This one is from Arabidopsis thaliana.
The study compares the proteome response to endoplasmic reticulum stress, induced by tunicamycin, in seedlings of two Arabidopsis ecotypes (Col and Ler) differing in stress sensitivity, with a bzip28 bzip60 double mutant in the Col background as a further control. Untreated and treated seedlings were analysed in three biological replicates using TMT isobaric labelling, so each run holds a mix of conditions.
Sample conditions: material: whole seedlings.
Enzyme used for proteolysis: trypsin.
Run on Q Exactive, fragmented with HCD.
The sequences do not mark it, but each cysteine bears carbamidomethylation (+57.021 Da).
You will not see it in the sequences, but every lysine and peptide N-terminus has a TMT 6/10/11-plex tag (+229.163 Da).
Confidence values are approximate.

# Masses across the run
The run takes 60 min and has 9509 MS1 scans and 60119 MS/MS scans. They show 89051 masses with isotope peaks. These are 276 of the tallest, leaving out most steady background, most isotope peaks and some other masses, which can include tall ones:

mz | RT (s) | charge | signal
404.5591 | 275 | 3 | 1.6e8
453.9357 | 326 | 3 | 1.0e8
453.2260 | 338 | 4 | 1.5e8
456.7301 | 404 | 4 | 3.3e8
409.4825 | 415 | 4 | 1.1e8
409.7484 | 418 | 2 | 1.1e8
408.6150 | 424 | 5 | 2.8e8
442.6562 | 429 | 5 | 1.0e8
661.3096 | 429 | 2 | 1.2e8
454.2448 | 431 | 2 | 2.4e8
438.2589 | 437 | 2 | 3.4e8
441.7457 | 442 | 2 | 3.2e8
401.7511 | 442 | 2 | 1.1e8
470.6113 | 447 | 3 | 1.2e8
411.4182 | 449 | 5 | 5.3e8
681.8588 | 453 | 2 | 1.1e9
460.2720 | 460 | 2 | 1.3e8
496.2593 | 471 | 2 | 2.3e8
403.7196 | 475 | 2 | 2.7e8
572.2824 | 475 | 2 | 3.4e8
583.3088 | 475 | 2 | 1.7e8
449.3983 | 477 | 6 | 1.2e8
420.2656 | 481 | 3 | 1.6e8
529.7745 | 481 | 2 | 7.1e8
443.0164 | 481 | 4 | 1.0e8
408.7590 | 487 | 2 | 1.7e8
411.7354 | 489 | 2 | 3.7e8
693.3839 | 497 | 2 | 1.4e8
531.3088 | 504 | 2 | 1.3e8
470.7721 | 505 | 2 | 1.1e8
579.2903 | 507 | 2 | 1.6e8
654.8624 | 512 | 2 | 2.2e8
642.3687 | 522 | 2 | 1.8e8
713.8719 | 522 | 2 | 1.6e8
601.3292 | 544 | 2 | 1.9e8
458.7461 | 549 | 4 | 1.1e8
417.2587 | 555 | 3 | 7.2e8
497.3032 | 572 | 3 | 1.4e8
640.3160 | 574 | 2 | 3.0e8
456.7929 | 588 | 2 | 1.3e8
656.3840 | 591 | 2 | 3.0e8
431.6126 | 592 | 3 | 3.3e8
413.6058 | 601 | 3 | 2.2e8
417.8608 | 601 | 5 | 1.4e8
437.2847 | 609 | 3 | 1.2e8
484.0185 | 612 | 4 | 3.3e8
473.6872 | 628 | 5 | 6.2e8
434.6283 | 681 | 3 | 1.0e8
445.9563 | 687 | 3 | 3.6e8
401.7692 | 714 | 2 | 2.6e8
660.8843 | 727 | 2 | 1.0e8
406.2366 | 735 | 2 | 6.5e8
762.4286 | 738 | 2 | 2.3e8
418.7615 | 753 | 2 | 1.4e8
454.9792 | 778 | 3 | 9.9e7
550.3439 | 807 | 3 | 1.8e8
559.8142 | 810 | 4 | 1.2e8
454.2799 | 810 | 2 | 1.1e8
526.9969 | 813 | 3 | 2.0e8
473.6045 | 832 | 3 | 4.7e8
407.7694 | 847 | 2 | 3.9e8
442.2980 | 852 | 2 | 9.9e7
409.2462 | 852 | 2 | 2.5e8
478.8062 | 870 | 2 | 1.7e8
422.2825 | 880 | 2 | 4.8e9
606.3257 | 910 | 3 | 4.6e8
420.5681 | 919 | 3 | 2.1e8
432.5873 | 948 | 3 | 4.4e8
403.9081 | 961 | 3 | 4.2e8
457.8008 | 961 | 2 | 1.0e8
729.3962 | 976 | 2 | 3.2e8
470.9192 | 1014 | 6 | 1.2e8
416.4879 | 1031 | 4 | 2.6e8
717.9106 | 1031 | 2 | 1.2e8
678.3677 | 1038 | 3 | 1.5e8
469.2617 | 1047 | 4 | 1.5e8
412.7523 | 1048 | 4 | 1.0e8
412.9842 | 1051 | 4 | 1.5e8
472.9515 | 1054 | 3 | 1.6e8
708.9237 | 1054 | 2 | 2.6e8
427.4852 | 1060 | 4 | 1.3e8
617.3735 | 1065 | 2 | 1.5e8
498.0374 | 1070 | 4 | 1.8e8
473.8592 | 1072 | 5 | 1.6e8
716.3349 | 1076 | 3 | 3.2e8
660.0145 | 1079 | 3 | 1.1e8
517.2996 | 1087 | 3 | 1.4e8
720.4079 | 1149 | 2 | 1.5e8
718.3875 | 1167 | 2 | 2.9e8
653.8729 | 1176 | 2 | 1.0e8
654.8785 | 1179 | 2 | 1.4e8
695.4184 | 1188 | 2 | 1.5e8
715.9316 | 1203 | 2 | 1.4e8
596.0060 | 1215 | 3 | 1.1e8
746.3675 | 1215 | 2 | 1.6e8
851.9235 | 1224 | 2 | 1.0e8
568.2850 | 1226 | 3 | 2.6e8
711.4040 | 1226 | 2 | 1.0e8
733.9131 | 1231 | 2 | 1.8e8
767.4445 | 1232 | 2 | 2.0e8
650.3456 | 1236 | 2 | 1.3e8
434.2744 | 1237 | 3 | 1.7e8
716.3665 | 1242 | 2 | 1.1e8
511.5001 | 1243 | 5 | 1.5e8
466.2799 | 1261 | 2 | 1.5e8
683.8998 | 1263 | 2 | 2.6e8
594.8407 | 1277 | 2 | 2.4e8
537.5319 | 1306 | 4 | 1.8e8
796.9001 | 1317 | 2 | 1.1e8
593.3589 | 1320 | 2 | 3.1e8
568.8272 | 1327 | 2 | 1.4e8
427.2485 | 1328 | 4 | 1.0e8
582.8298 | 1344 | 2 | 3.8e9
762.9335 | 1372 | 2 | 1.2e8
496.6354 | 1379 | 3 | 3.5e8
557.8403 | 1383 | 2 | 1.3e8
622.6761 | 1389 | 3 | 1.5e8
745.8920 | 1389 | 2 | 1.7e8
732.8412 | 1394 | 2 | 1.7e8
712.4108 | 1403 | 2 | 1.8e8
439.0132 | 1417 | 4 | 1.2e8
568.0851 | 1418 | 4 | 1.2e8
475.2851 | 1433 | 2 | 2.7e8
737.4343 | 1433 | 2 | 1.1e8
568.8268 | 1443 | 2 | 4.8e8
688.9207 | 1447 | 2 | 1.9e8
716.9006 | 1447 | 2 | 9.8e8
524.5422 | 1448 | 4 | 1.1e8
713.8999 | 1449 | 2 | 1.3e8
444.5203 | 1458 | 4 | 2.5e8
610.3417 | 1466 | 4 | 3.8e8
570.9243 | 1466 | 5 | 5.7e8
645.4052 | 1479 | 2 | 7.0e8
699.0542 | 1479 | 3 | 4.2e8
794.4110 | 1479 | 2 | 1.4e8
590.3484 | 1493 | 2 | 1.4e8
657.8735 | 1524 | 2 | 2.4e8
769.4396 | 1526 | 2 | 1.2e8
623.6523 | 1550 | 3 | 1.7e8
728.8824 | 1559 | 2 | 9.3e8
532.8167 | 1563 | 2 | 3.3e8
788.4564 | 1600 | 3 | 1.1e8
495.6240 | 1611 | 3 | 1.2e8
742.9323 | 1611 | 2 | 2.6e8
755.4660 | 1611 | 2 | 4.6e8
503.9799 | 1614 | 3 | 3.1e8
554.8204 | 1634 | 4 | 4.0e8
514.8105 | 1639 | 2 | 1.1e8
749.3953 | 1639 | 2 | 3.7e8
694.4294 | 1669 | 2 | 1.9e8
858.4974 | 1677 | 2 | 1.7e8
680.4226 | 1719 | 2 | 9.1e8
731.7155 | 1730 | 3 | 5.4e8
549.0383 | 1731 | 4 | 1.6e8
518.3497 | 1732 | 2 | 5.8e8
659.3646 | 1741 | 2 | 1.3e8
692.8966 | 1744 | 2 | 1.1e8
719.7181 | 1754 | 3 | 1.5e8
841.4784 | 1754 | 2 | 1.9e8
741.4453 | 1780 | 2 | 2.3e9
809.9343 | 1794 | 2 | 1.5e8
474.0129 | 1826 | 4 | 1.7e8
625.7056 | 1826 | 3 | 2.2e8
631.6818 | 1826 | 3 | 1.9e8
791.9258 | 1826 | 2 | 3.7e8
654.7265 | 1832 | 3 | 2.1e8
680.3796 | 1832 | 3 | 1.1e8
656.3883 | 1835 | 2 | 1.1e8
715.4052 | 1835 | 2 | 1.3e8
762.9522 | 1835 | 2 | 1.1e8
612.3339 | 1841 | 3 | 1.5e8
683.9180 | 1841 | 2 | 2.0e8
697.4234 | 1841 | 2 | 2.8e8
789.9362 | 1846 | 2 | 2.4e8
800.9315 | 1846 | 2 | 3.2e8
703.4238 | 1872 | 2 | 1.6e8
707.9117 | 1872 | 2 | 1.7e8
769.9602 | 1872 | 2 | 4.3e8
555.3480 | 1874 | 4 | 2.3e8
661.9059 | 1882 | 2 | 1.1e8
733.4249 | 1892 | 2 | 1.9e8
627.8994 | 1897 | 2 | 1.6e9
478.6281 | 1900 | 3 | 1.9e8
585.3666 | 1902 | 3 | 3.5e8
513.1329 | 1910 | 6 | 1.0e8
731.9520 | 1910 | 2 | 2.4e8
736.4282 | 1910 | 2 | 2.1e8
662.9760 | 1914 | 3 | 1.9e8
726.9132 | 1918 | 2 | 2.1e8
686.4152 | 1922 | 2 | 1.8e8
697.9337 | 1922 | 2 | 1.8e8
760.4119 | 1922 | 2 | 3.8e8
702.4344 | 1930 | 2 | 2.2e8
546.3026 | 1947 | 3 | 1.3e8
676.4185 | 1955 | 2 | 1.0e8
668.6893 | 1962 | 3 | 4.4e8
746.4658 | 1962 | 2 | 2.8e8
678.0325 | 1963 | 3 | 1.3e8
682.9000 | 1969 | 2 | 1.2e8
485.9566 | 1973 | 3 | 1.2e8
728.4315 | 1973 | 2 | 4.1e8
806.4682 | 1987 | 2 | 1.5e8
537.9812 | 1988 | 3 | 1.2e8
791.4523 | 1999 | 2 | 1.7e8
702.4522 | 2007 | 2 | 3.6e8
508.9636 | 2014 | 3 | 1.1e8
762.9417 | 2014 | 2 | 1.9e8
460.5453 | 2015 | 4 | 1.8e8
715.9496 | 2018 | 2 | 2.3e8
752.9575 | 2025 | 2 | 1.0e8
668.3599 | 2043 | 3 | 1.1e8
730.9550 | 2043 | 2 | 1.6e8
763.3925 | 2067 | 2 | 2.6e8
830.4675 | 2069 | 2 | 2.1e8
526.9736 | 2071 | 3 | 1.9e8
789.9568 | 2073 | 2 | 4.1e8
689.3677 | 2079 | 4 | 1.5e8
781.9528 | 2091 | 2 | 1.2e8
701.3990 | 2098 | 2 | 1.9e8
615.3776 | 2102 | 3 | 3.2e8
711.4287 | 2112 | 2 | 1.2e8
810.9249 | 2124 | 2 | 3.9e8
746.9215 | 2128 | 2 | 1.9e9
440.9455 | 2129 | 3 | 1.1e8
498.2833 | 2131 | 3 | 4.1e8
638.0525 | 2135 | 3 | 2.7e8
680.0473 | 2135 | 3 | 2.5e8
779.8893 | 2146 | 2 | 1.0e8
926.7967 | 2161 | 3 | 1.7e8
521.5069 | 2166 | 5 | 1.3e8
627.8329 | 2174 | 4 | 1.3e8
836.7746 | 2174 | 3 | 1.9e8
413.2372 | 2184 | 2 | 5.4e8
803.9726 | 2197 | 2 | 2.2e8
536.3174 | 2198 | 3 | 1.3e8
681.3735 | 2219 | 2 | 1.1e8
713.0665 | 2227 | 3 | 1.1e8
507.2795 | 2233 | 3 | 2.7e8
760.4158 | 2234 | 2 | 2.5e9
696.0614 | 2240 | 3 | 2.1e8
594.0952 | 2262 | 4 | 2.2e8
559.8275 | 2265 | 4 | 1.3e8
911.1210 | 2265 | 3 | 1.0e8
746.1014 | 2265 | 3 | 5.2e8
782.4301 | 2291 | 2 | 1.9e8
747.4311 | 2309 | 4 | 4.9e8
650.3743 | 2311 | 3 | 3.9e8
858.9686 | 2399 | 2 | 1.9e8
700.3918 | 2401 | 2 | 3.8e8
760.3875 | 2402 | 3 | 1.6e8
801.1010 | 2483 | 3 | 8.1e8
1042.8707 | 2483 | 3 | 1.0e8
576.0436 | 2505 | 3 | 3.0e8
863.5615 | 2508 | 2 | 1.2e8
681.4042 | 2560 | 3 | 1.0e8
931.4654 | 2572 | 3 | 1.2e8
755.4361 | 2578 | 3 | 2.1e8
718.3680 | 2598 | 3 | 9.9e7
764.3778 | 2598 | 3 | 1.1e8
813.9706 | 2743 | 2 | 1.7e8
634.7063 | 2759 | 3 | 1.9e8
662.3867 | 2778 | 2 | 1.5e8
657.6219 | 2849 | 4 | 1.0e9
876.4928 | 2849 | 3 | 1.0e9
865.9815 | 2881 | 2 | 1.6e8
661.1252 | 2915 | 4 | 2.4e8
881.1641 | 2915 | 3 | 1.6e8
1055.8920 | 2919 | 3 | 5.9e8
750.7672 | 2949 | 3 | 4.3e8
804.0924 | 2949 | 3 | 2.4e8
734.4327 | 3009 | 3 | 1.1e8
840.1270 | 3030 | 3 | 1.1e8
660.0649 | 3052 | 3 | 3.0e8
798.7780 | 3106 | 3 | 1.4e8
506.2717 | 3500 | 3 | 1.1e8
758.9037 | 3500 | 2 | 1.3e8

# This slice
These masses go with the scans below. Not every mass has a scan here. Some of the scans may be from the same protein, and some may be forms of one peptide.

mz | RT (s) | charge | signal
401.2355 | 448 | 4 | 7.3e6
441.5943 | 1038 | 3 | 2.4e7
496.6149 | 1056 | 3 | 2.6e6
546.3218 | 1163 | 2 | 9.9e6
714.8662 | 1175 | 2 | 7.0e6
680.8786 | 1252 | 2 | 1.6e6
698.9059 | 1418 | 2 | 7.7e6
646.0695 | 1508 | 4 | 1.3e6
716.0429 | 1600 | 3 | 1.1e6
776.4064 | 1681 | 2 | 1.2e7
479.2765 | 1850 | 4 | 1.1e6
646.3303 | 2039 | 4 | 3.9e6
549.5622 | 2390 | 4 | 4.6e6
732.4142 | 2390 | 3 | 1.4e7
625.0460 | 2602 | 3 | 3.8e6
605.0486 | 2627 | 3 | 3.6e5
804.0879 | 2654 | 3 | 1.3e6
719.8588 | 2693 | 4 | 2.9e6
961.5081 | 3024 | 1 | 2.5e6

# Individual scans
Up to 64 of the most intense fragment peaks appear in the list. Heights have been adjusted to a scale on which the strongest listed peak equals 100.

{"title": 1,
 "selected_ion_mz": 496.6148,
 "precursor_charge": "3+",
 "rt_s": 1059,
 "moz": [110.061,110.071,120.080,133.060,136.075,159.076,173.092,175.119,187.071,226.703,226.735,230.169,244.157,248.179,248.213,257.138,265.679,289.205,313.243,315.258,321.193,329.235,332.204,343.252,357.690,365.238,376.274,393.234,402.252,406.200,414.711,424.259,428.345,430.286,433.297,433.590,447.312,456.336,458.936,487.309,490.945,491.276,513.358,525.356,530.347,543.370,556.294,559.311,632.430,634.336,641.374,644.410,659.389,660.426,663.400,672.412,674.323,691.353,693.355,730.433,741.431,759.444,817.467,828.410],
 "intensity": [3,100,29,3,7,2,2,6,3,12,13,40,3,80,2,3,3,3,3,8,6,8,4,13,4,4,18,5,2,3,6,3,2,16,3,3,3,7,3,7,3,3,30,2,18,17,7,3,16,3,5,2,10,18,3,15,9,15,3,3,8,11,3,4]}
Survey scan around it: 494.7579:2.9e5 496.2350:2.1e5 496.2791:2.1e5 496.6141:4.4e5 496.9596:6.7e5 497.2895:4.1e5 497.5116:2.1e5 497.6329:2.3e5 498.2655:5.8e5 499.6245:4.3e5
Annotation: 376.274 -> y1; 433.297 -> y2; 530.347 -> y3; 265.679 -> y3 2+; 659.389 -> y4; 343.252 -> b1; 641.374 -> y4-H2O; 321.193 -> y4-H2O 2+; 315.258 -> a1; 230.169 -> intact tag
Assignment: IEEDLEPGK [highly likely, 85%]; none of these [less likely, 15%]

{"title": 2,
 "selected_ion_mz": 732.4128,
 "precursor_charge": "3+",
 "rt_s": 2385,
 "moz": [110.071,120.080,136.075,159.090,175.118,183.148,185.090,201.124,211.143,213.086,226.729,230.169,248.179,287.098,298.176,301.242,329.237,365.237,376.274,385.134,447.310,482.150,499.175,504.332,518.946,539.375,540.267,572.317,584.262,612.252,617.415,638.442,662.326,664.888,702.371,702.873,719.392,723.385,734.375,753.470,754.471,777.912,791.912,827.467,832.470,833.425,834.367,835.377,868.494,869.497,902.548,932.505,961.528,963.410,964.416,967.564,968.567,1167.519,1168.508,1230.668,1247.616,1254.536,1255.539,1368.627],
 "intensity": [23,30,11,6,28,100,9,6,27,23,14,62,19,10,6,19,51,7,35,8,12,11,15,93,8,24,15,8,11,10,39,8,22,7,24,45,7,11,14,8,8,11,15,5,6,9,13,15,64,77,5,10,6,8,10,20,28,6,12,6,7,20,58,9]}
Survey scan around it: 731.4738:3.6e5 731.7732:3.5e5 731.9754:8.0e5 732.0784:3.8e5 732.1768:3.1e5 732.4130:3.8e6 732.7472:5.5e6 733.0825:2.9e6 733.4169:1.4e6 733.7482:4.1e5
Annotation: 376.274 -> y1; 447.310 -> y2; 504.332 -> y3; 617.415 -> y4; 902.548 -> y7; 329.237 -> b1; 539.375 -> b3; 638.442 -> b4; 753.470 -> b5; 868.494 -> b6; 967.564 -> b7; 301.242 -> a1; 287.098 -> int(DNG); 499.175 -> int(PDNGN(+0.98)); 540.267 -> int(PLVDD); 612.252 -> int(PDNGN(+0.98)L); 230.169 -> intact tag
Assignment: VPLVDDVPDNGN(+0.98)LIGAK [about even, 55%]; VPLVDDVPDN(+0.98)GNLIGAK [about even, 40%]
These differ only in where the modification sits.

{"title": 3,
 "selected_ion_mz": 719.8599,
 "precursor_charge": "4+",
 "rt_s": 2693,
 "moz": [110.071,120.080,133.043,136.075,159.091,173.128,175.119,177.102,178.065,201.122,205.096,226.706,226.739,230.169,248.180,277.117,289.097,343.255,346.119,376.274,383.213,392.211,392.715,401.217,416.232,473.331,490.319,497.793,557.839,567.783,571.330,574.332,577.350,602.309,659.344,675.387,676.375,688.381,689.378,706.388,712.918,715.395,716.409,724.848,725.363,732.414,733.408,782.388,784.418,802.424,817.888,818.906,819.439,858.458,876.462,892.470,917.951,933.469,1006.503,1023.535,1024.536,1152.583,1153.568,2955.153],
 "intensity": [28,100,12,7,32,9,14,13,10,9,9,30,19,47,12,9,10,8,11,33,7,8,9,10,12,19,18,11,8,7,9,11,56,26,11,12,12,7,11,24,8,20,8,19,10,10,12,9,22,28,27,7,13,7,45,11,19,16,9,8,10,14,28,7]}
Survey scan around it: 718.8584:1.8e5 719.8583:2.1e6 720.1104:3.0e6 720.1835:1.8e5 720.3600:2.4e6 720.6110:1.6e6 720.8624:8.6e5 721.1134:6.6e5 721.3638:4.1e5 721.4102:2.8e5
Annotation: 376.274 -> y1; 490.319 -> y2; 577.350 -> y3; 706.388 -> y4; 892.470 -> y5; 1006.503 -> y6; 1153.568 -> y7; 343.255 -> b1; 574.332 -> b4; 675.387 -> b5; 732.414 -> b6; 819.439 -> b7; 876.462 -> b8; 1023.535 -> b9; 1152.583 -> b10; 688.381 -> y4-H2O; 689.378 -> y4-NH3; 858.458 -> b8-H2O; 177.102 -> int(GF-CO); 205.096 -> int(GF); 277.117 -> int(FE); 289.097 -> int(CQ); 346.119 -> int(CQG); 120.080 -> imm. F; 133.043 -> imm. C(cam); 159.091 -> imm. W; 230.169 -> intact tag; 1024.536 -> b9 13C
Assignment: ISSGTGSGFEILCQGFNWESNK [almost certain, 99%]

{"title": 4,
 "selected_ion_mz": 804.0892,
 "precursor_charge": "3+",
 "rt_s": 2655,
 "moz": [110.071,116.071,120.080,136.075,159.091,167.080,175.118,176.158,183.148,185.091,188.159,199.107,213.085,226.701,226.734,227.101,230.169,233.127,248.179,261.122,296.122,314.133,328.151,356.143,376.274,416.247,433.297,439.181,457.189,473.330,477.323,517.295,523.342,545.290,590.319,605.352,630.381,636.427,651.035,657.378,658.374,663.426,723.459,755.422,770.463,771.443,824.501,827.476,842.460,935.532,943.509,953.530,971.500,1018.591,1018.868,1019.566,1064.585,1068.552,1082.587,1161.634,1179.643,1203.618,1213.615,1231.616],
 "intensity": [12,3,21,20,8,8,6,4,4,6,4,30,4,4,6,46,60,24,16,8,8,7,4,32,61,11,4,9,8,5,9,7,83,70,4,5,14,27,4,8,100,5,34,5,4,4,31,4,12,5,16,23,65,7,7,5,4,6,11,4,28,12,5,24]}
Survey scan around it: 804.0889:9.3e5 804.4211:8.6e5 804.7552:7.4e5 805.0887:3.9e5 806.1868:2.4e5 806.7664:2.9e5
Annotation: 376.274 -> y1; 523.342 -> y2; 636.427 -> y3; 723.459 -> y4; 824.501 -> y5; 1082.587 -> y7; 1179.643 -> y8; 590.319 -> y8 2+; 416.247 -> b1; 545.290 -> b2; 658.374 -> b3; 755.422 -> b4; 842.460 -> b5; 971.500 -> b6; 1068.552 -> b7; 1231.616 -> b8; 935.532 -> y6-H2O; 1064.585 -> y7-H2O; 1161.634 -> y8-H2O; 1213.615 -> b8-H2O; 517.295 -> a2; 630.381 -> a3; 943.509 -> a6; 1203.618 -> a8; 167.080 -> int(PS-H2O); 185.091 -> int(PS); 199.107 -> int(EP-CO); 227.101 -> int(EP); 233.127 -> int(PY-CO); 261.122 -> int(PY); 296.122 -> int(PSE-H2O); 314.133 -> int(PSE); 356.143 -> int(PEE); 457.189 -> int(PEET); 120.080 -> imm. F; 136.075 -> imm. Y; 159.091 -> imm. W; 230.169 -> intact tag
Assignment: WEIPSEPYPEETSLFK [almost certain, 99%]

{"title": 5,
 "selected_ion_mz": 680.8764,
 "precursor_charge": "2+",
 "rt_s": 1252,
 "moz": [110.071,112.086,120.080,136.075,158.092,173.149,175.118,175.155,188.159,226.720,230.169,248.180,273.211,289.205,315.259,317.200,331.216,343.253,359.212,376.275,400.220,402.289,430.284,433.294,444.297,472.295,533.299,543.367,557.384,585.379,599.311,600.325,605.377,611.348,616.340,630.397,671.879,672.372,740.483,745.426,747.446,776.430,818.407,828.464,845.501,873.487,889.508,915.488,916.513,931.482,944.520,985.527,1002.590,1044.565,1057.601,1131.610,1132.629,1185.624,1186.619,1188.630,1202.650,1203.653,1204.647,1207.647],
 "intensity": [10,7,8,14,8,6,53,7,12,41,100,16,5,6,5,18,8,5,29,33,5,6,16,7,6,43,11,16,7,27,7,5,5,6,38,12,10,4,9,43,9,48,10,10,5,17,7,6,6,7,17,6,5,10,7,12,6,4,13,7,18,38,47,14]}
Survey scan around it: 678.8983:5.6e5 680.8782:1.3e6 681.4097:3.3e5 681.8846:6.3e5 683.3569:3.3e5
Annotation: 175.118 -> y1; 616.340 -> y5; 818.407 -> y7; 931.482 -> y8; 1044.565 -> y9; 317.200 -> b1; 430.284 -> b2; 543.367 -> b3; 630.397 -> b4; 745.426 -> b5; 873.487 -> b6; 944.520 -> b7; 1057.601 -> b8; 158.092 -> y1-NH3; 400.220 -> y3-NH3; 599.311 -> y5-NH3; 289.205 -> a1; 402.289 -> a2; 916.513 -> a7; 671.879 -> precursor-H2O 2+; 672.372 -> precursor-NH3 2+; 112.086 -> imm. R-NH3; 230.169 -> intact tag; 600.325 -> y5-NH3 13C
Assignment: SLLSDQALER [highly likely, 90%]

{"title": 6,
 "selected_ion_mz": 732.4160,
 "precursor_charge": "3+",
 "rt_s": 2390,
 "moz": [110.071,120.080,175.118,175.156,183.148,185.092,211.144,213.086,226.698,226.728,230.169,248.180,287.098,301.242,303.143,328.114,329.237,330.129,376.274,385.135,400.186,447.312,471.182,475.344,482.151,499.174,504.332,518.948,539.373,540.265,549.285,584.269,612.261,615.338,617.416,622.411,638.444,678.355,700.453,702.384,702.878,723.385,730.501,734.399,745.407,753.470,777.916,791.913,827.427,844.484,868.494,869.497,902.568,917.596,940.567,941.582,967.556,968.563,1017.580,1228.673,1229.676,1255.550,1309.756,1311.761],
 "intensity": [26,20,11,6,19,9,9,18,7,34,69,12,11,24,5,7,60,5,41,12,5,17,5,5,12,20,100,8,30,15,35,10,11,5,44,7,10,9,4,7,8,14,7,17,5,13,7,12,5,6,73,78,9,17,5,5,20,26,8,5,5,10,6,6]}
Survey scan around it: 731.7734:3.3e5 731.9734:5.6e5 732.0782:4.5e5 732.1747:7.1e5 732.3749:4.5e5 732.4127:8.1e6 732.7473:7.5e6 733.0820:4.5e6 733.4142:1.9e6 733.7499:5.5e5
Annotation: 376.274 -> y1; 447.312 -> y2; 504.332 -> y3; 617.416 -> y4; 730.501 -> y5; 1228.673 -> y10; 329.237 -> b1; 539.373 -> b3; 638.444 -> b4; 753.470 -> b5; 868.494 -> b6; 967.556 -> b7; 301.242 -> a1; 287.098 -> int(N(+0.98)GN); 328.114 -> int(PDN(+0.98)); 330.129 -> int(VDD); 385.135 -> int(PDN(+0.98)G); 400.186 -> int(N(+0.98)GNL); 499.174 -> int(PDN(+0.98)GN); 540.265 -> int(PLVDD); 612.261 -> int(PDN(+0.98)GNL); 230.169 -> intact tag; 869.497 -> b6 13C; 1229.676 -> y10 13C
Assignment: VPLVDDVPDN(+0.98)GNLIGAK [about even, 60%]; VPLVDDVPDNGN(+0.98)LIGAK [less likely, 30%]; VPLVDDVPDNGNLIGAK selected as M+1 [less likely, 10%]

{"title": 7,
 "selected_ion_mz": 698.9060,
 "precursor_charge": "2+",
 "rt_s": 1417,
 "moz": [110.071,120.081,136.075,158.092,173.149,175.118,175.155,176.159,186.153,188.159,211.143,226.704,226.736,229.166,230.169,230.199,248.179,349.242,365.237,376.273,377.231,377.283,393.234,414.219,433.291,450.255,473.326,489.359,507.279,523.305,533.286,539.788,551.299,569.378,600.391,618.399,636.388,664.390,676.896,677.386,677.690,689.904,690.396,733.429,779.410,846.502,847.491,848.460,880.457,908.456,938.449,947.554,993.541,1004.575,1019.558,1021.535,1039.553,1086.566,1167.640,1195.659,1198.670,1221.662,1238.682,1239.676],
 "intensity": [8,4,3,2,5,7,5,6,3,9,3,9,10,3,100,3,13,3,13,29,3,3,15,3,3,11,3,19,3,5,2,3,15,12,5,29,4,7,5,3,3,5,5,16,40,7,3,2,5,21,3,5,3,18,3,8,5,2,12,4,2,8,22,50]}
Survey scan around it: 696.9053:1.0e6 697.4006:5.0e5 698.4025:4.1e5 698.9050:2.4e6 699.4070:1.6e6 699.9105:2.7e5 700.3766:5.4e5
Annotation: 376.273 -> y1; 489.359 -> y2; 618.399 -> y3; 733.429 -> y4; 846.502 -> y5; 947.554 -> y6; 1004.575 -> y7; 393.234 -> b1; 450.255 -> b2; 551.299 -> b3; 664.390 -> b4; 779.410 -> b5; 908.456 -> b6; 1021.535 -> b7; 600.391 -> y3-H2O; 533.286 -> b3-H2O; 365.237 -> a1; 523.305 -> a3; 636.388 -> a4; 880.457 -> a6; 993.541 -> a7; 689.904 -> precursor-H2O 2+; 690.396 -> precursor-NH3 2+; 136.075 -> imm. Y; 230.169 -> intact tag; 377.283 -> y1 13C
Assignment: YGTIDELK [almost certain, 99%]

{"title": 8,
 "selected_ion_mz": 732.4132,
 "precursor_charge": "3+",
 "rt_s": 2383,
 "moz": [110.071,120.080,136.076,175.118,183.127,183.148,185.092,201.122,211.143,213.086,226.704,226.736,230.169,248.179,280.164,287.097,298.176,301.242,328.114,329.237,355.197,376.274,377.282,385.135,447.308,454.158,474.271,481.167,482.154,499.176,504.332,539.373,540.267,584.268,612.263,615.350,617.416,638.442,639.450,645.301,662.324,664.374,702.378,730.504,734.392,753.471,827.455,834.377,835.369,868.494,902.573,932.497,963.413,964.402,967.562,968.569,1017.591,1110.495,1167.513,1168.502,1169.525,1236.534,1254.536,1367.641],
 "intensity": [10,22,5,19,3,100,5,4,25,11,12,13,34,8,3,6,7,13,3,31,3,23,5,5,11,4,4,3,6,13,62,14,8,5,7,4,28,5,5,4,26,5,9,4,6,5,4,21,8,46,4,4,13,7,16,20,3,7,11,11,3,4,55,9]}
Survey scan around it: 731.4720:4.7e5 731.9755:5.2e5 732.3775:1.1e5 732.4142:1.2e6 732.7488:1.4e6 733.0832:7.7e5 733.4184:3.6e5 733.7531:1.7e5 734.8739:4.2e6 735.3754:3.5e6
Annotation: 376.274 -> y1; 447.308 -> y2; 504.332 -> y3; 617.416 -> y4; 730.504 -> y5; 664.374 -> y11 2+; 329.237 -> b1; 539.373 -> b3; 638.442 -> b4; 753.471 -> b5; 868.494 -> b6; 967.562 -> b7; 301.242 -> a1; 287.097 -> int(N(+0.98)GN); 328.114 -> int(PDN(+0.98)); 385.135 -> int(PDN(+0.98)G); 499.176 -> int(PDN(+0.98)GN); 540.267 -> int(PLVDD); 612.263 -> int(PDN(+0.98)GNL); 230.169 -> intact tag; 377.282 -> y1 13C
Assignment: VPLVDDVPDN(+0.98)GNLIGAK [more likely than not, 65%]; VPLVDDVPDNGN(+0.98)LIGAK [less likely, 25%]

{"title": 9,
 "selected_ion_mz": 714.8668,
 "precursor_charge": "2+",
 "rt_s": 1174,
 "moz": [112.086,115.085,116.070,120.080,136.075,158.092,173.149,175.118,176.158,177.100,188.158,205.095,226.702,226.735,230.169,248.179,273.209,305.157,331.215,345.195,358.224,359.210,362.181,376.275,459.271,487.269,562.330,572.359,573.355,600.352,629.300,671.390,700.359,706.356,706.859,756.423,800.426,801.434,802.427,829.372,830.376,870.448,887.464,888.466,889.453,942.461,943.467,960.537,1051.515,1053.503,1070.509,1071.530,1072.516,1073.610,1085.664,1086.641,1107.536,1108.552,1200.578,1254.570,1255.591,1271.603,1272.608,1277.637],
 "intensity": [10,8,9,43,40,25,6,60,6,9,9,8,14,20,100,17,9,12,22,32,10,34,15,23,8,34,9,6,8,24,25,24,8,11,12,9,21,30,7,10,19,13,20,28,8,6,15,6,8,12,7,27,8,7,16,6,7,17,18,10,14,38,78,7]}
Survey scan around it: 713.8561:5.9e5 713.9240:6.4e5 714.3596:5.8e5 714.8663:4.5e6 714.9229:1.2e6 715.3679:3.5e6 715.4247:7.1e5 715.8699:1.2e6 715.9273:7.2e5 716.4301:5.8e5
Annotation: 175.118 -> y1; 629.300 -> y5; 829.372 -> y7; 942.461 -> y8; 1070.509 -> y9; 359.210 -> b1; 487.269 -> b2; 600.352 -> b3; 671.390 -> b4; 800.426 -> b5; 887.464 -> b6; 1107.536 -> b8; 158.092 -> y1-NH3; 305.157 -> y2-NH3; 362.181 -> y3-NH3; 1053.503 -> y9-NH3; 331.215 -> a1; 459.271 -> a2; 572.359 -> a3; 706.356 -> precursor-NH3 2+; 177.100 -> int(GF-CO); 205.095 -> int(GF); 112.086 -> imm. R-NH3; 120.080 -> imm. F; 136.075 -> imm. Y; 230.169 -> intact tag; 706.859 -> precursor-NH3 2+ 13C
Assignment: EQLAESYGFR [almost certain, 99%]

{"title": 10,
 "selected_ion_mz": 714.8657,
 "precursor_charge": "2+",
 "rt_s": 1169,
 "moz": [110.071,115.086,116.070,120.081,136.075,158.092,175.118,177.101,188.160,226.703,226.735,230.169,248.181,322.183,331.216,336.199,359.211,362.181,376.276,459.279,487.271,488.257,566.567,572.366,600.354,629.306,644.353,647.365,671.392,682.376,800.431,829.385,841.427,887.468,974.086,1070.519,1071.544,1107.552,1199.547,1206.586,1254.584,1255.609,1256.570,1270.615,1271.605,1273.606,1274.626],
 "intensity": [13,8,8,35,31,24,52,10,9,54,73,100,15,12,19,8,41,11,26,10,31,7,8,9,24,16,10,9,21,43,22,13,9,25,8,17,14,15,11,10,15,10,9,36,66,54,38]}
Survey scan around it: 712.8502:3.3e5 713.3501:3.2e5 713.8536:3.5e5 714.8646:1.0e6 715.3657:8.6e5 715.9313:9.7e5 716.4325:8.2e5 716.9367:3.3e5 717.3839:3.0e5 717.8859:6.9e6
The same precursor as scan 9 and at about the same time. Recurring here: scan 9's b4, b5, b6, b8, y1, y5, y7 and y9.
Annotation: 175.118 -> y1; 322.183 -> y2; 629.306 -> y5; 829.385 -> y7; 1070.519 -> y9; 359.211 -> b1; 487.271 -> b2; 600.354 -> b3; 671.392 -> b4; 800.431 -> b5; 887.468 -> b6; 1107.552 -> b8; 158.092 -> y1-NH3; 362.181 -> y3-NH3; 331.216 -> a1; 459.279 -> a2; 572.366 -> a3; 120.081 -> imm. F; 136.075 -> imm. Y; 230.169 -> intact tag
Assignment: EQLAESYGFR [almost certain, 99%]

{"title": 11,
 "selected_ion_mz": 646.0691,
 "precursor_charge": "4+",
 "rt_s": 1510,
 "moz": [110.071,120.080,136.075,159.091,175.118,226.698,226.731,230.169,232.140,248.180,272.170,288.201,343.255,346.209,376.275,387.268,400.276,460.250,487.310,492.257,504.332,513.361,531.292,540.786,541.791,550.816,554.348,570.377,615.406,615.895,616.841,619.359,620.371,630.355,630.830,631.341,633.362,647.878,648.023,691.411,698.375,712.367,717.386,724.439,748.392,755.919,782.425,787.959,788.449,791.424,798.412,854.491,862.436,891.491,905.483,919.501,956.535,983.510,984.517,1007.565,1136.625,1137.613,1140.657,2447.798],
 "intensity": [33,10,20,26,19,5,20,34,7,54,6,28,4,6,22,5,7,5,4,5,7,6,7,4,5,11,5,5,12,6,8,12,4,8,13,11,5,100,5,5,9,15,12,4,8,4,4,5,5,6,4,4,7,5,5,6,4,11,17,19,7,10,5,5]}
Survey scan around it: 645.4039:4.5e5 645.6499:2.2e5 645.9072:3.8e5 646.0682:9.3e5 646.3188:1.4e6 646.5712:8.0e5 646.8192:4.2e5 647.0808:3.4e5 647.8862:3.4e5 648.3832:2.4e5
Annotation: 175.118 -> y1; 232.140 -> y2; 460.250 -> y4; 531.292 -> y5; 630.355 -> y6; 717.386 -> y7; 343.255 -> b1; 400.276 -> b2; 554.348 -> b4; 691.411 -> b5; 346.209 -> b5 2+; 983.510 -> b7; 492.257 -> b7 2+; 540.786 -> b8 2+; 110.071 -> imm. H; 136.075 -> imm. Y; 159.091 -> imm. W; 230.169 -> intact tag
Assignment: IGPGHYEPPN(+0.98)GSQNWSVAVEGR [more likely than not, 75%]; IGPGHYEPPNGSQN(+0.98)WSVAVEGR [less likely, 10%]; none of these [less likely, 15%]

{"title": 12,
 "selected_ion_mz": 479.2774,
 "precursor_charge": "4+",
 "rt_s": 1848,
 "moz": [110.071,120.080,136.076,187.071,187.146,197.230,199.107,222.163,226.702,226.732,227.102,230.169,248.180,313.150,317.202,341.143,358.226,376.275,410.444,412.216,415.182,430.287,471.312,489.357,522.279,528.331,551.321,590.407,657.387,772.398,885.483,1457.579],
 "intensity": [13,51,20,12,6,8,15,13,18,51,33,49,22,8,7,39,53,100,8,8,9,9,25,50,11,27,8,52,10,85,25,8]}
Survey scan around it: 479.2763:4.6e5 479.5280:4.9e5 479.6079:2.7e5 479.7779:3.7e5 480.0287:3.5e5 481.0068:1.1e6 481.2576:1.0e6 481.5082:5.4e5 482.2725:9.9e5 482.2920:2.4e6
Annotation: 376.275 -> y1; 489.357 -> y2; 590.407 -> y3; 358.226 -> b1; 471.312 -> b2; 528.331 -> b3; 772.398 -> b5; 885.483 -> b6; 187.071 -> int(GE); 199.107 -> int(PE-CO); 227.102 -> int(PE); 341.143 -> int(PEN); 415.182 -> int(IGED); 230.169 -> intact tag
Assignment: QIGEDLPENVTLK [almost certain, 99%]

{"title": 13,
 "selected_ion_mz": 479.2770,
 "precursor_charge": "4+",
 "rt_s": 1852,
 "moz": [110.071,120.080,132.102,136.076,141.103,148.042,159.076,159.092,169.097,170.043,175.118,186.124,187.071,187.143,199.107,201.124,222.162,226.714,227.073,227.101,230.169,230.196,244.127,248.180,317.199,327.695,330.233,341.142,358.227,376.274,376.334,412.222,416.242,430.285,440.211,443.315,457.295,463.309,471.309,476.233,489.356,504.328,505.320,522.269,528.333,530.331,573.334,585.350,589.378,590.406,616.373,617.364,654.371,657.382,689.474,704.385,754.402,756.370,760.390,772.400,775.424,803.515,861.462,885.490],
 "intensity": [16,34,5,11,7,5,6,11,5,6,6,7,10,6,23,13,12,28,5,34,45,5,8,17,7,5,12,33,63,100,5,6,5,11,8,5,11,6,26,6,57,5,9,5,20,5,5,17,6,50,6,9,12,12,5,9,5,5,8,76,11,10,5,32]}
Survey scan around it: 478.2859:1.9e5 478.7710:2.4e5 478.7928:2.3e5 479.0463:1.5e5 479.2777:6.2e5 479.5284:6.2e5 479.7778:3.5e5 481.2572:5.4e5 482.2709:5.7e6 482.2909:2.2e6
The same precursor as scan 12 and at about the same time. Shared peaks include that scan's b1, b2, b3, b5, b6, y1, y2 and y3.
Annotation: 376.274 -> y1; 489.356 -> y2; 590.406 -> y3; 689.474 -> y4; 803.515 -> y5; 358.227 -> b1; 471.309 -> b2; 528.333 -> b3; 657.382 -> b4; 772.400 -> b5; 885.490 -> b6; 754.402 -> b5-H2O; 330.233 -> a1; 443.315 -> a2; 159.076 -> int(GE-CO); 187.071 -> int(GE); 199.107 -> int(PE-CO); 201.124 -> int(VT); 227.101 -> int(PE); 341.142 -> int(PEN); 440.211 -> int(PENV); 230.169 -> intact tag
Assignment: QIGEDLPENVTLK [almost certain, 99%]

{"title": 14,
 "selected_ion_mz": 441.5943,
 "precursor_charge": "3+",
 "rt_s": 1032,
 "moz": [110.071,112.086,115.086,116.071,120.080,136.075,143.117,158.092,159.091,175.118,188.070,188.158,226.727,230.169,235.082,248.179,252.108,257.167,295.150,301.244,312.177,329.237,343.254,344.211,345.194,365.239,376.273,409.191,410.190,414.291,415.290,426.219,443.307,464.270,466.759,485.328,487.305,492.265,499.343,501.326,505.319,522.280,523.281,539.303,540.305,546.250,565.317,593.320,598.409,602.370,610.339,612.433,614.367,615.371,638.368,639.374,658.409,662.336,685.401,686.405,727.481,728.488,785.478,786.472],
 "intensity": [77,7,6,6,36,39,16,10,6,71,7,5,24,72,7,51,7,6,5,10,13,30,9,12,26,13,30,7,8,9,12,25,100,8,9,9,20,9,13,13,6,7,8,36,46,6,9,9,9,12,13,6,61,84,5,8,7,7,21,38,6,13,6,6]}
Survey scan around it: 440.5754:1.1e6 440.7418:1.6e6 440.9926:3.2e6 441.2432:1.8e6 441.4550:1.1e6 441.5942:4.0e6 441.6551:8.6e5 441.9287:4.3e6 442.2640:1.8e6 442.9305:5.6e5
Annotation: 175.118 -> y1; 312.177 -> y2; 426.219 -> y3; 539.303 -> y4; 638.368 -> y5; 329.237 -> b1; 499.343 -> b3; 614.367 -> b4; 685.401 -> b5; 158.092 -> y1-NH3; 295.150 -> y2-NH3; 409.191 -> y3-NH3; 522.280 -> y4-NH3; 301.244 -> a1; 110.071 -> imm. H; 112.086 -> imm. R-NH3; 230.169 -> intact tag
Assignment: VLGDAVLNHR [almost certain, 99%]

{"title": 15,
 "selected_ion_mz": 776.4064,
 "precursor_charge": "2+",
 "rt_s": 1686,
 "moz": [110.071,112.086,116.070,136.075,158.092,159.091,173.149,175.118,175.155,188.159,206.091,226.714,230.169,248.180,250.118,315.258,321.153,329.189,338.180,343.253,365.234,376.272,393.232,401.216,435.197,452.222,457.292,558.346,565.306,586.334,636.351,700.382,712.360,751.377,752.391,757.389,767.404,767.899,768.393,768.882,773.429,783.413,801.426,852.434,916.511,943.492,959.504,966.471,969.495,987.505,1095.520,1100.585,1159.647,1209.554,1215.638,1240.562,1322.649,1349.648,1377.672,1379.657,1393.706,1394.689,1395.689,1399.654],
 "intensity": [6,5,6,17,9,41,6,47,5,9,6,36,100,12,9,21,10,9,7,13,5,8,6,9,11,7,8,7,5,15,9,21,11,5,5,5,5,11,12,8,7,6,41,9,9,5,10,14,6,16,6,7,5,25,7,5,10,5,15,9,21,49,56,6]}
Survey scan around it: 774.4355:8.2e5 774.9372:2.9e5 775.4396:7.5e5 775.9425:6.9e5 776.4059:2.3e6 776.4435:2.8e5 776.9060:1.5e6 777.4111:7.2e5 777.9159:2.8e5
Annotation: 175.118 -> y1; 338.180 -> y2; 452.222 -> y3; 565.306 -> y4; 751.377 -> y5; 852.434 -> y6; 966.471 -> y7; 1095.520 -> y8; 1209.554 -> y9; 343.253 -> b1; 457.292 -> b2; 586.334 -> b3; 700.382 -> b4; 801.426 -> b5; 987.505 -> b6; 1100.585 -> b7; 158.092 -> y1-NH3; 321.153 -> y2-NH3; 435.197 -> y3-NH3; 783.413 -> b5-H2O; 969.495 -> b6-H2O; 315.258 -> a1; 558.346 -> a3; 773.429 -> a5; 959.504 -> a6; 767.404 -> precursor-H2O 2+; 767.899 -> precursor-NH3 2+; 401.216 -> int(TWL); 112.086 -> imm. R-NH3; 136.075 -> imm. Y; 159.091 -> imm. W; 230.169 -> intact tag; 752.391 -> y5 13C; 768.393 -> precursor-NH3 2+ 13C; 768.882 -> precursor-NH3 2+ 13C2
Assignment: LNENTWLNYR [almost certain, 99%]

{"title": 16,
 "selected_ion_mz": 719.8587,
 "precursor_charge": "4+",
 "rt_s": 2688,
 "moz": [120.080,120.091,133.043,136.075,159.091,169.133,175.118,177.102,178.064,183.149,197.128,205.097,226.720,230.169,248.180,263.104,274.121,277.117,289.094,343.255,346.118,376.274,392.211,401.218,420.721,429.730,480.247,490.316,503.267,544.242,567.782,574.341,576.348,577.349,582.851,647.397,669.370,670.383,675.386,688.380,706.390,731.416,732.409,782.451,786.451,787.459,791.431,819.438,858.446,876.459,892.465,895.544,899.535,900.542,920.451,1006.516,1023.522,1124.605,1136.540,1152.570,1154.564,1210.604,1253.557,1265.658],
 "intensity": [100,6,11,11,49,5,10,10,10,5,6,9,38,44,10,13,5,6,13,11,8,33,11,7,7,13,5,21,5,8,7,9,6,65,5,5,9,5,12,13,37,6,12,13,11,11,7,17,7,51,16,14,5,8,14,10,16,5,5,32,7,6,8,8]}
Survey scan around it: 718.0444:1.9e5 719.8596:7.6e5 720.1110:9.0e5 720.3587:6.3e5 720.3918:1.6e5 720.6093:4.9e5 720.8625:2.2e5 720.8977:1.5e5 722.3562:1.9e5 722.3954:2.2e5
Same precursor as scan 3 and at about the same time. Recurring here: scan 3's b9, b10, y1, y2, y3, y4, y5 and y6.
Annotation: 376.274 -> y1; 490.316 -> y2; 577.349 -> y3; 706.390 -> y4; 892.465 -> y5; 1006.516 -> y6; 1210.604 -> y8; 343.255 -> b1; 574.341 -> b4; 675.386 -> b5; 732.409 -> b6; 819.438 -> b7; 876.459 -> b8; 1023.522 -> b9; 1152.570 -> b10; 1265.658 -> b11; 688.380 -> y4-H2O; 1136.540 -> y7-NH3; 858.446 -> b8-H2O; 647.397 -> a5; 177.102 -> int(GF-CO); 205.097 -> int(GF); 274.121 -> int(LC); 277.117 -> int(FE); 289.094 -> int(CQ); 346.118 -> int(CQG); 120.080 -> imm. F; 133.043 -> imm. C(cam); 159.091 -> imm. W; 230.169 -> intact tag
Assignment: ISSGTGSGFEILCQGFNWESNK [almost certain, 99%]

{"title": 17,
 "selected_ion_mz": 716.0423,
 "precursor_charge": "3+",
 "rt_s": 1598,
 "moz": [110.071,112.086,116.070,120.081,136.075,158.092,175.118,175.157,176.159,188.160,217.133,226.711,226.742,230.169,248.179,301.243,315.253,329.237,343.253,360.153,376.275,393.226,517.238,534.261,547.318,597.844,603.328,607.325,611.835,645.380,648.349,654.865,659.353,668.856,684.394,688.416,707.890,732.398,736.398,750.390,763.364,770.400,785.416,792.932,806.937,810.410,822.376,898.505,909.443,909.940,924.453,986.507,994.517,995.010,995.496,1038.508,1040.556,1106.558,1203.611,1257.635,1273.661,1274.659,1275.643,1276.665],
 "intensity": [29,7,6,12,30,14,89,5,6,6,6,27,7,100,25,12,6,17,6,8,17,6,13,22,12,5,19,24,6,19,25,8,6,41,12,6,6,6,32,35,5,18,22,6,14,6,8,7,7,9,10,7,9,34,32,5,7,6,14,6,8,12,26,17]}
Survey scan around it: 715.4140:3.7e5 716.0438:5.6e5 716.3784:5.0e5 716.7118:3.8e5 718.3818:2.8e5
Annotation: 175.118 -> y1; 534.261 -> y4; 810.410 -> y6; 924.453 -> y7; 770.400 -> y10 2+; 909.443 -> y12 2+; 329.237 -> b1; 607.325 -> b3; 547.318 -> b5 2+; 611.835 -> b6 2+; 668.856 -> b7 2+; 750.390 -> b8 2+; 806.937 -> b9 2+; 986.507 -> b12 2+; 158.092 -> y1-NH3; 517.238 -> y4-NH3; 603.328 -> b6-NH3 2+; 301.243 -> a1; 360.153 -> int(PFD); 112.086 -> imm. R-NH3; 120.081 -> imm. F; 136.075 -> imm. Y; 230.169 -> intact tag; 909.940 -> y12 2+ 13C
Assignment: VYDKEENYIPFDR [almost certain, 99%]

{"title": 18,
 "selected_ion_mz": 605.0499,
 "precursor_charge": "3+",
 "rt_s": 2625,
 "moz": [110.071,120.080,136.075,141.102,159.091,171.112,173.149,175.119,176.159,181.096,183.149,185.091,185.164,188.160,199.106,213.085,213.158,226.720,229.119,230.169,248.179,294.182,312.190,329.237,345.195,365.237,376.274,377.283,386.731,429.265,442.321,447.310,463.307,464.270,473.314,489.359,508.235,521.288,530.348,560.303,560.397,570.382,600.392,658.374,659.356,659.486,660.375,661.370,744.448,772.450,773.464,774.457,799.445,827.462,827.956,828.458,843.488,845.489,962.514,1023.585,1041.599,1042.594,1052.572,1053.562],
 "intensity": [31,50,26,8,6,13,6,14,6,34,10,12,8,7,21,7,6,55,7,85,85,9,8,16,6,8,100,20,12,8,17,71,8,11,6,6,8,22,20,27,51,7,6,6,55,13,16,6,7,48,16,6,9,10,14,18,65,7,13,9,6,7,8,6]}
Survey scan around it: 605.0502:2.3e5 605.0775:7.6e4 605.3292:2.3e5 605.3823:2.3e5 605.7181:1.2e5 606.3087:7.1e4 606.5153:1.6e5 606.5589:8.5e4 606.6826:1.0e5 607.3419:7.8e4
Annotation: 376.274 -> y1; 447.310 -> y2; 560.397 -> y3; 429.265 -> b2; 560.303 -> b3; 659.356 -> b4; 772.450 -> b5; 843.488 -> b6; 1041.599 -> b8; 1023.585 -> b8-H2O; 294.182 -> int(PTI-H2O); 312.190 -> int(PTI); 230.169 -> intact tag; 377.283 -> y1 13C; 773.464 -> b5 13C; 774.457 -> b5 13C2; 1042.594 -> b8 13C
Assignment: QAMVLAPTIVLAK [almost certain, 99%]

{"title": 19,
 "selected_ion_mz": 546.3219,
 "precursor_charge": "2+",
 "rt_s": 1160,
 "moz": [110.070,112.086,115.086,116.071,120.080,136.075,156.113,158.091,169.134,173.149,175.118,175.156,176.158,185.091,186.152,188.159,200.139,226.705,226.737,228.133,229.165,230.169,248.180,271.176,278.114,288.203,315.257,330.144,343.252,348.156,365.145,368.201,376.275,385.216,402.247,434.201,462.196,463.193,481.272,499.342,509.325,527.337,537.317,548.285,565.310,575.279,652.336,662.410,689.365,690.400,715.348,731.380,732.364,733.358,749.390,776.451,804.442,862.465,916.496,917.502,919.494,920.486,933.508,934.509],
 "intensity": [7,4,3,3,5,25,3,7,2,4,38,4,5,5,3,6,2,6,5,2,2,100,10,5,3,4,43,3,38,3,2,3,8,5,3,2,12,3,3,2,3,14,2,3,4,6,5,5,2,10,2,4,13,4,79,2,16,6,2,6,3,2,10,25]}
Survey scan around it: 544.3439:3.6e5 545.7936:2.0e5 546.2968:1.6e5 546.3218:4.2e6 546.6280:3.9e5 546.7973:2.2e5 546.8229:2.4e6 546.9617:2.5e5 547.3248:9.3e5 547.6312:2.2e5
Annotation: 175.118 -> y1; 288.203 -> y2; 402.247 -> y3; 565.310 -> y4; 652.336 -> y5; 749.390 -> y6; 343.252 -> b1; 527.337 -> b3; 690.400 -> b4; 804.442 -> b5; 158.091 -> y1-NH3; 271.176 -> y2-NH3; 385.216 -> y3-NH3; 548.285 -> y4-NH3; 731.380 -> y6-H2O; 732.364 -> y6-NH3; 509.325 -> b3-H2O; 315.257 -> a1; 499.342 -> a3; 662.410 -> a4; 776.451 -> a5; 537.317 -> precursor-H2O 2+; 185.091 -> int(PS); 200.139 -> int(NL-CO); 228.133 -> int(NL); 278.114 -> int(YN); 330.144 -> int(PSY-H2O); 348.156 -> int(PSY); 365.145 -> int(SYN); 462.196 -> int(PSYN); 575.279 -> int(PSYNL); 112.086 -> imm. R-NH3; 136.075 -> imm. Y; 230.169 -> intact tag; 463.193 -> int(PSYN) 13C; 733.358 -> y6-NH3 13C
Assignment: IPSYNLR [almost certain, 99%]

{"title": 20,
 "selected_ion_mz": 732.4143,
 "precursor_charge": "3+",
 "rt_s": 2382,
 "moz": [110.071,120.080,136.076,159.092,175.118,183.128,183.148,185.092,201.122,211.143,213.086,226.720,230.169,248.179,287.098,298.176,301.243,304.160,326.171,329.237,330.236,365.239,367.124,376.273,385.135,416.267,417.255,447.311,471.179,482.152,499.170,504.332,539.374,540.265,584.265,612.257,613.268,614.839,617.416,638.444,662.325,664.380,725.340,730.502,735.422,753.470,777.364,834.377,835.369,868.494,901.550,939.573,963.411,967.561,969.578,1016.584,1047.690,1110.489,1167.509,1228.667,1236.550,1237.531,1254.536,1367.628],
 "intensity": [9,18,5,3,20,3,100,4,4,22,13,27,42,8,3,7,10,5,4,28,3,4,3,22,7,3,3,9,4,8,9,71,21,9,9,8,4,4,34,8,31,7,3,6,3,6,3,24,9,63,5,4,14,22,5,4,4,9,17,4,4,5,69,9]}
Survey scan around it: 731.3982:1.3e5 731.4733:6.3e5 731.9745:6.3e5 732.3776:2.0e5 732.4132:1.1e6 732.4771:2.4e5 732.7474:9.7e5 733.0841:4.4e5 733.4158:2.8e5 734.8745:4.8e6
Annotation: 376.273 -> y1; 447.311 -> y2; 504.332 -> y3; 617.416 -> y4; 730.502 -> y5; 1016.584 -> y8; 1228.667 -> y10; 614.839 -> y10 2+; 329.237 -> b1; 539.374 -> b3; 638.444 -> b4; 753.470 -> b5; 868.494 -> b6; 967.561 -> b7; 301.243 -> a1; 939.573 -> a7; 287.098 -> int(N(+0.98)GN); 385.135 -> int(PDN(+0.98)G); 499.170 -> int(PDN(+0.98)GN); 540.265 -> int(PLVDD); 612.257 -> int(PDN(+0.98)GNL); 230.169 -> intact tag; 330.236 -> b1 13C; 613.268 -> int(PDN(+0.98)GNL) 13C
Assignment: VPLVDDVPDN(+0.98)GNLIGAK [highly likely, 95%]

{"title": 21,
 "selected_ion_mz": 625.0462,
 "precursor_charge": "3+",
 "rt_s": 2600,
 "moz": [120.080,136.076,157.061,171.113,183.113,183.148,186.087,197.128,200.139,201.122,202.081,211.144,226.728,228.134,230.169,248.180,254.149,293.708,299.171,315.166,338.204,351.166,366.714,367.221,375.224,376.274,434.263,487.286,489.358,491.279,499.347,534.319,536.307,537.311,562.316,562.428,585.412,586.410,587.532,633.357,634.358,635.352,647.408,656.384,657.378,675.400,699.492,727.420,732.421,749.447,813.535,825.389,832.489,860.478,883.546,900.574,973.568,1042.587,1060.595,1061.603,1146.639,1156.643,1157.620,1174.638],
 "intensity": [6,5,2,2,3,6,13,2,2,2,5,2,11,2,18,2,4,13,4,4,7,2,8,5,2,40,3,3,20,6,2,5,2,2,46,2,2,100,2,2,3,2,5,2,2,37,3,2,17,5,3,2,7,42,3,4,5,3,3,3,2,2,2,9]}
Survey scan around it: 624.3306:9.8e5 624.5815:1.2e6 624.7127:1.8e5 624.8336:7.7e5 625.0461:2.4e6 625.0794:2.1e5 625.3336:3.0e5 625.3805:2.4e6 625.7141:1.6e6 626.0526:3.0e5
Annotation: 376.274 -> y1; 489.358 -> y2; 586.410 -> y3; 293.708 -> y3 2+; 699.492 -> y4; 813.535 -> y5; 900.574 -> y6; 434.263 -> b2; 491.279 -> b3; 562.316 -> b4; 675.400 -> b5; 732.421 -> b6; 860.478 -> b7; 973.568 -> b8; 1060.595 -> b9; 1174.638 -> b10; 883.546 -> y6-NH3; 647.408 -> y10-H2O 2+; 1042.587 -> b9-H2O; 1157.620 -> b10-NH3; 534.319 -> a4; 832.489 -> a7; 1146.639 -> a10; 171.113 -> int(LG); 183.113 -> int(LS-H2O); 183.148 -> int(IP-CO); 186.087 -> int(GQ); 200.139 -> int(NI-CO); 201.122 -> int(LS); 202.081 -> int(SN); 211.144 -> int(IP); 228.134 -> int(NI); 299.171 -> int(LGQ); 315.166 -> int(LSN); 120.080 -> imm. F; 230.169 -> intact tag; 1061.603 -> b9 13C
Assignment: GFGALGQLSNIPLK [almost certain, 99%]

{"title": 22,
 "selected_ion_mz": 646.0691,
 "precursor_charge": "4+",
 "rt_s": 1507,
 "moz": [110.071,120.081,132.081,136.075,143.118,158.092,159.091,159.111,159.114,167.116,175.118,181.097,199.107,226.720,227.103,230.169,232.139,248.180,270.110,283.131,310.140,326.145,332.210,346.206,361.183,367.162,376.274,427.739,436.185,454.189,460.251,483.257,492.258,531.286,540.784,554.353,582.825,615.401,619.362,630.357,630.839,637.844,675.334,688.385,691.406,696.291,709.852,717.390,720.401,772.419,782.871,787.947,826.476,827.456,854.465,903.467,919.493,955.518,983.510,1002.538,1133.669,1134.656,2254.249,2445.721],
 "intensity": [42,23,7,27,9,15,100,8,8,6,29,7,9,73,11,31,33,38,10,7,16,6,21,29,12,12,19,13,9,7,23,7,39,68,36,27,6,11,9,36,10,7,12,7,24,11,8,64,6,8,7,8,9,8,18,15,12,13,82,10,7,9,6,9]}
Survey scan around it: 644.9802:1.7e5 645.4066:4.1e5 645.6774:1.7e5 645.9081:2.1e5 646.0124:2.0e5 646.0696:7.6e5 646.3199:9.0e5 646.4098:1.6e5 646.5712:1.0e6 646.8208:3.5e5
Annotation: 175.118 -> y1; 232.139 -> y2; 361.183 -> y3; 181.097 -> y3 2+; 460.251 -> y4; 531.286 -> y5; 630.357 -> y6; 717.390 -> y7; 903.467 -> y8; 554.353 -> b4; 691.406 -> b5; 346.206 -> b5 2+; 854.465 -> b6; 427.739 -> b6 2+; 983.510 -> b7; 492.258 -> b7 2+; 540.784 -> b8 2+; 675.334 -> b11 2+; 782.871 -> b13 2+; 158.092 -> y1-NH3; 483.257 -> b7-H2O 2+; 709.852 -> b12-H2O 2+; 826.476 -> a6; 955.518 -> a7; 199.107 -> int(EP-CO); 227.103 -> int(EP); 270.110 -> int(PN(+0.98)G); 310.140 -> int(PPN(+0.98)); 367.162 -> int(PPN(+0.98)G); 454.189 -> int(PPN(+0.98)GS); 110.071 -> imm. H; 136.075 -> imm. Y; 159.091 -> imm. W; 230.169 -> intact tag
Assignment: IGPGHYEPPN(+0.98)GSQNWSVAVEGR [highly likely, 90%]

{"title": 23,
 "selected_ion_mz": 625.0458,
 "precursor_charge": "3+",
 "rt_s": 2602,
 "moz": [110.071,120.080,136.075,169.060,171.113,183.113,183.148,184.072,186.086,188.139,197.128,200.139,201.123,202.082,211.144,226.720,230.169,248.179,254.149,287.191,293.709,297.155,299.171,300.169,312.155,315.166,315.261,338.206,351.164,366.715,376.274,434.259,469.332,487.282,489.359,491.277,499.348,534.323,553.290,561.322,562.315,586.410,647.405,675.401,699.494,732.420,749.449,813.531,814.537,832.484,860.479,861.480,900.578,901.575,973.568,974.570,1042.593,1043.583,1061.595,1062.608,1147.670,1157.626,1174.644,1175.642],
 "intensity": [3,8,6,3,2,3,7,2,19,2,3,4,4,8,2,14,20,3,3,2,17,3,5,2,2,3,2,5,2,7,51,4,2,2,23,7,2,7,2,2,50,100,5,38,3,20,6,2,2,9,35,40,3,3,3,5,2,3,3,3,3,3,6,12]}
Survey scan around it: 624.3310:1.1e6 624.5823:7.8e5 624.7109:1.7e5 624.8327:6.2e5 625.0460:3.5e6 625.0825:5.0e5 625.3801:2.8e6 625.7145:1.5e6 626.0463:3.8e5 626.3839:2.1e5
The same precursor as scan 21 and at about the same time. Shared peaks include that scan's b8, b10, y1, y2, y3, y3 2+, y4 and y5.
Annotation: 376.274 -> y1; 489.359 -> y2; 586.410 -> y3; 293.709 -> y3 2+; 699.494 -> y4; 813.531 -> y5; 287.191 -> b1; 434.259 -> b2; 491.277 -> b3; 562.315 -> b4; 675.401 -> b5; 732.420 -> b6; 860.479 -> b7; 973.568 -> b8; 1174.644 -> b10; 647.405 -> y10-H2O 2+; 1042.593 -> b9-H2O; 534.323 -> a4; 832.484 -> a7; 171.113 -> int(LG); 183.113 -> int(LS-H2O); 183.148 -> int(IP-CO); 184.072 -> int(SN-H2O); 186.086 -> int(GQ); 201.123 -> int(LS); 202.082 -> int(SN); 211.144 -> int(IP); 297.155 -> int(LSN-H2O); 299.171 -> int(LGQ); 315.166 -> int(LSN); 120.080 -> imm. F; 230.169 -> intact tag; 300.169 -> int(LGQ) 13C; 1043.583 -> b9-H2O 13C
Assignment: GFGALGQLSNIPLK [almost certain, 99%]

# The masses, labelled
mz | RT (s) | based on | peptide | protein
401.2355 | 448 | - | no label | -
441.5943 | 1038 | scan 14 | VLGDAVLNHR | AMY3
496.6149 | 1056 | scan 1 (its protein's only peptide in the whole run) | IEEDLEPGK | ALIS2 (rests on one peptide)
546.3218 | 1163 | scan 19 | IPSYNLR | FAD6
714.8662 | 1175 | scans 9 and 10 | EQLAESYGFR | FAD6
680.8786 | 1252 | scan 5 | SLLSDQALER | At3g02060
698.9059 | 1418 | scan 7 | YGTIDELK | AMY3
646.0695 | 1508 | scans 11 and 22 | IGPGHYEPPN(+0.98)GSQNWSVAVEGR | AMY3
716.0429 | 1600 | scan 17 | VYDKEENYIPFDR | FAD6
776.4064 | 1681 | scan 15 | LNENTWLNYR | AMY3
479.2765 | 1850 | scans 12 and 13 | QIGEDLPENVTLK | FAD6
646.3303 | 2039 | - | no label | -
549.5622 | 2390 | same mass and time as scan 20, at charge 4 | VPLVDDVPDN(+0.98)GNLIGAK | AMY3
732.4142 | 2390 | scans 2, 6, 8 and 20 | VPLVDDVPDN(+0.98)GNLIGAK | AMY3
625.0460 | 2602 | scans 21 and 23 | GFGALGQLSNIPLK | AMY3
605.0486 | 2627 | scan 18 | QAMVLAPTIVLAK | At3g02060
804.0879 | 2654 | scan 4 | WEIPSEPYPEETSLFK | AMY3
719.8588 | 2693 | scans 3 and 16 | ISSGTGSGFEILCQGFNWESNK | AMY3
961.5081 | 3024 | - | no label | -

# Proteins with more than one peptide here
- Scans 2, 3, 4, 6, 7, 8, 11, 14, 15, 16, 20, 21, 22 and 23: 8 peptides of Alpha-amylase 3, chloroplastic (AMY3, Q94A41). These scans cover residues 211-227, 229-242, 317-332, 368-377, 487-508, 557-564, 577-586 and 858-879 of its 887 residues.
- Scans 5 and 18: 2 peptides of ATP-dependent DNA helicase At3g02060, chloroplastic (At3g02060, F4JFJ3). These scans cover residues 321-333 and 591-600 of its 823 residues.
- Scans 9, 10, 12, 13, 17 and 19: 4 peptides of Omega-6 fatty acid desaturase, chloroplastic (FAD6, P46312). These scans cover residues 86-108, 376-382 and 415-427 of its 448 residues.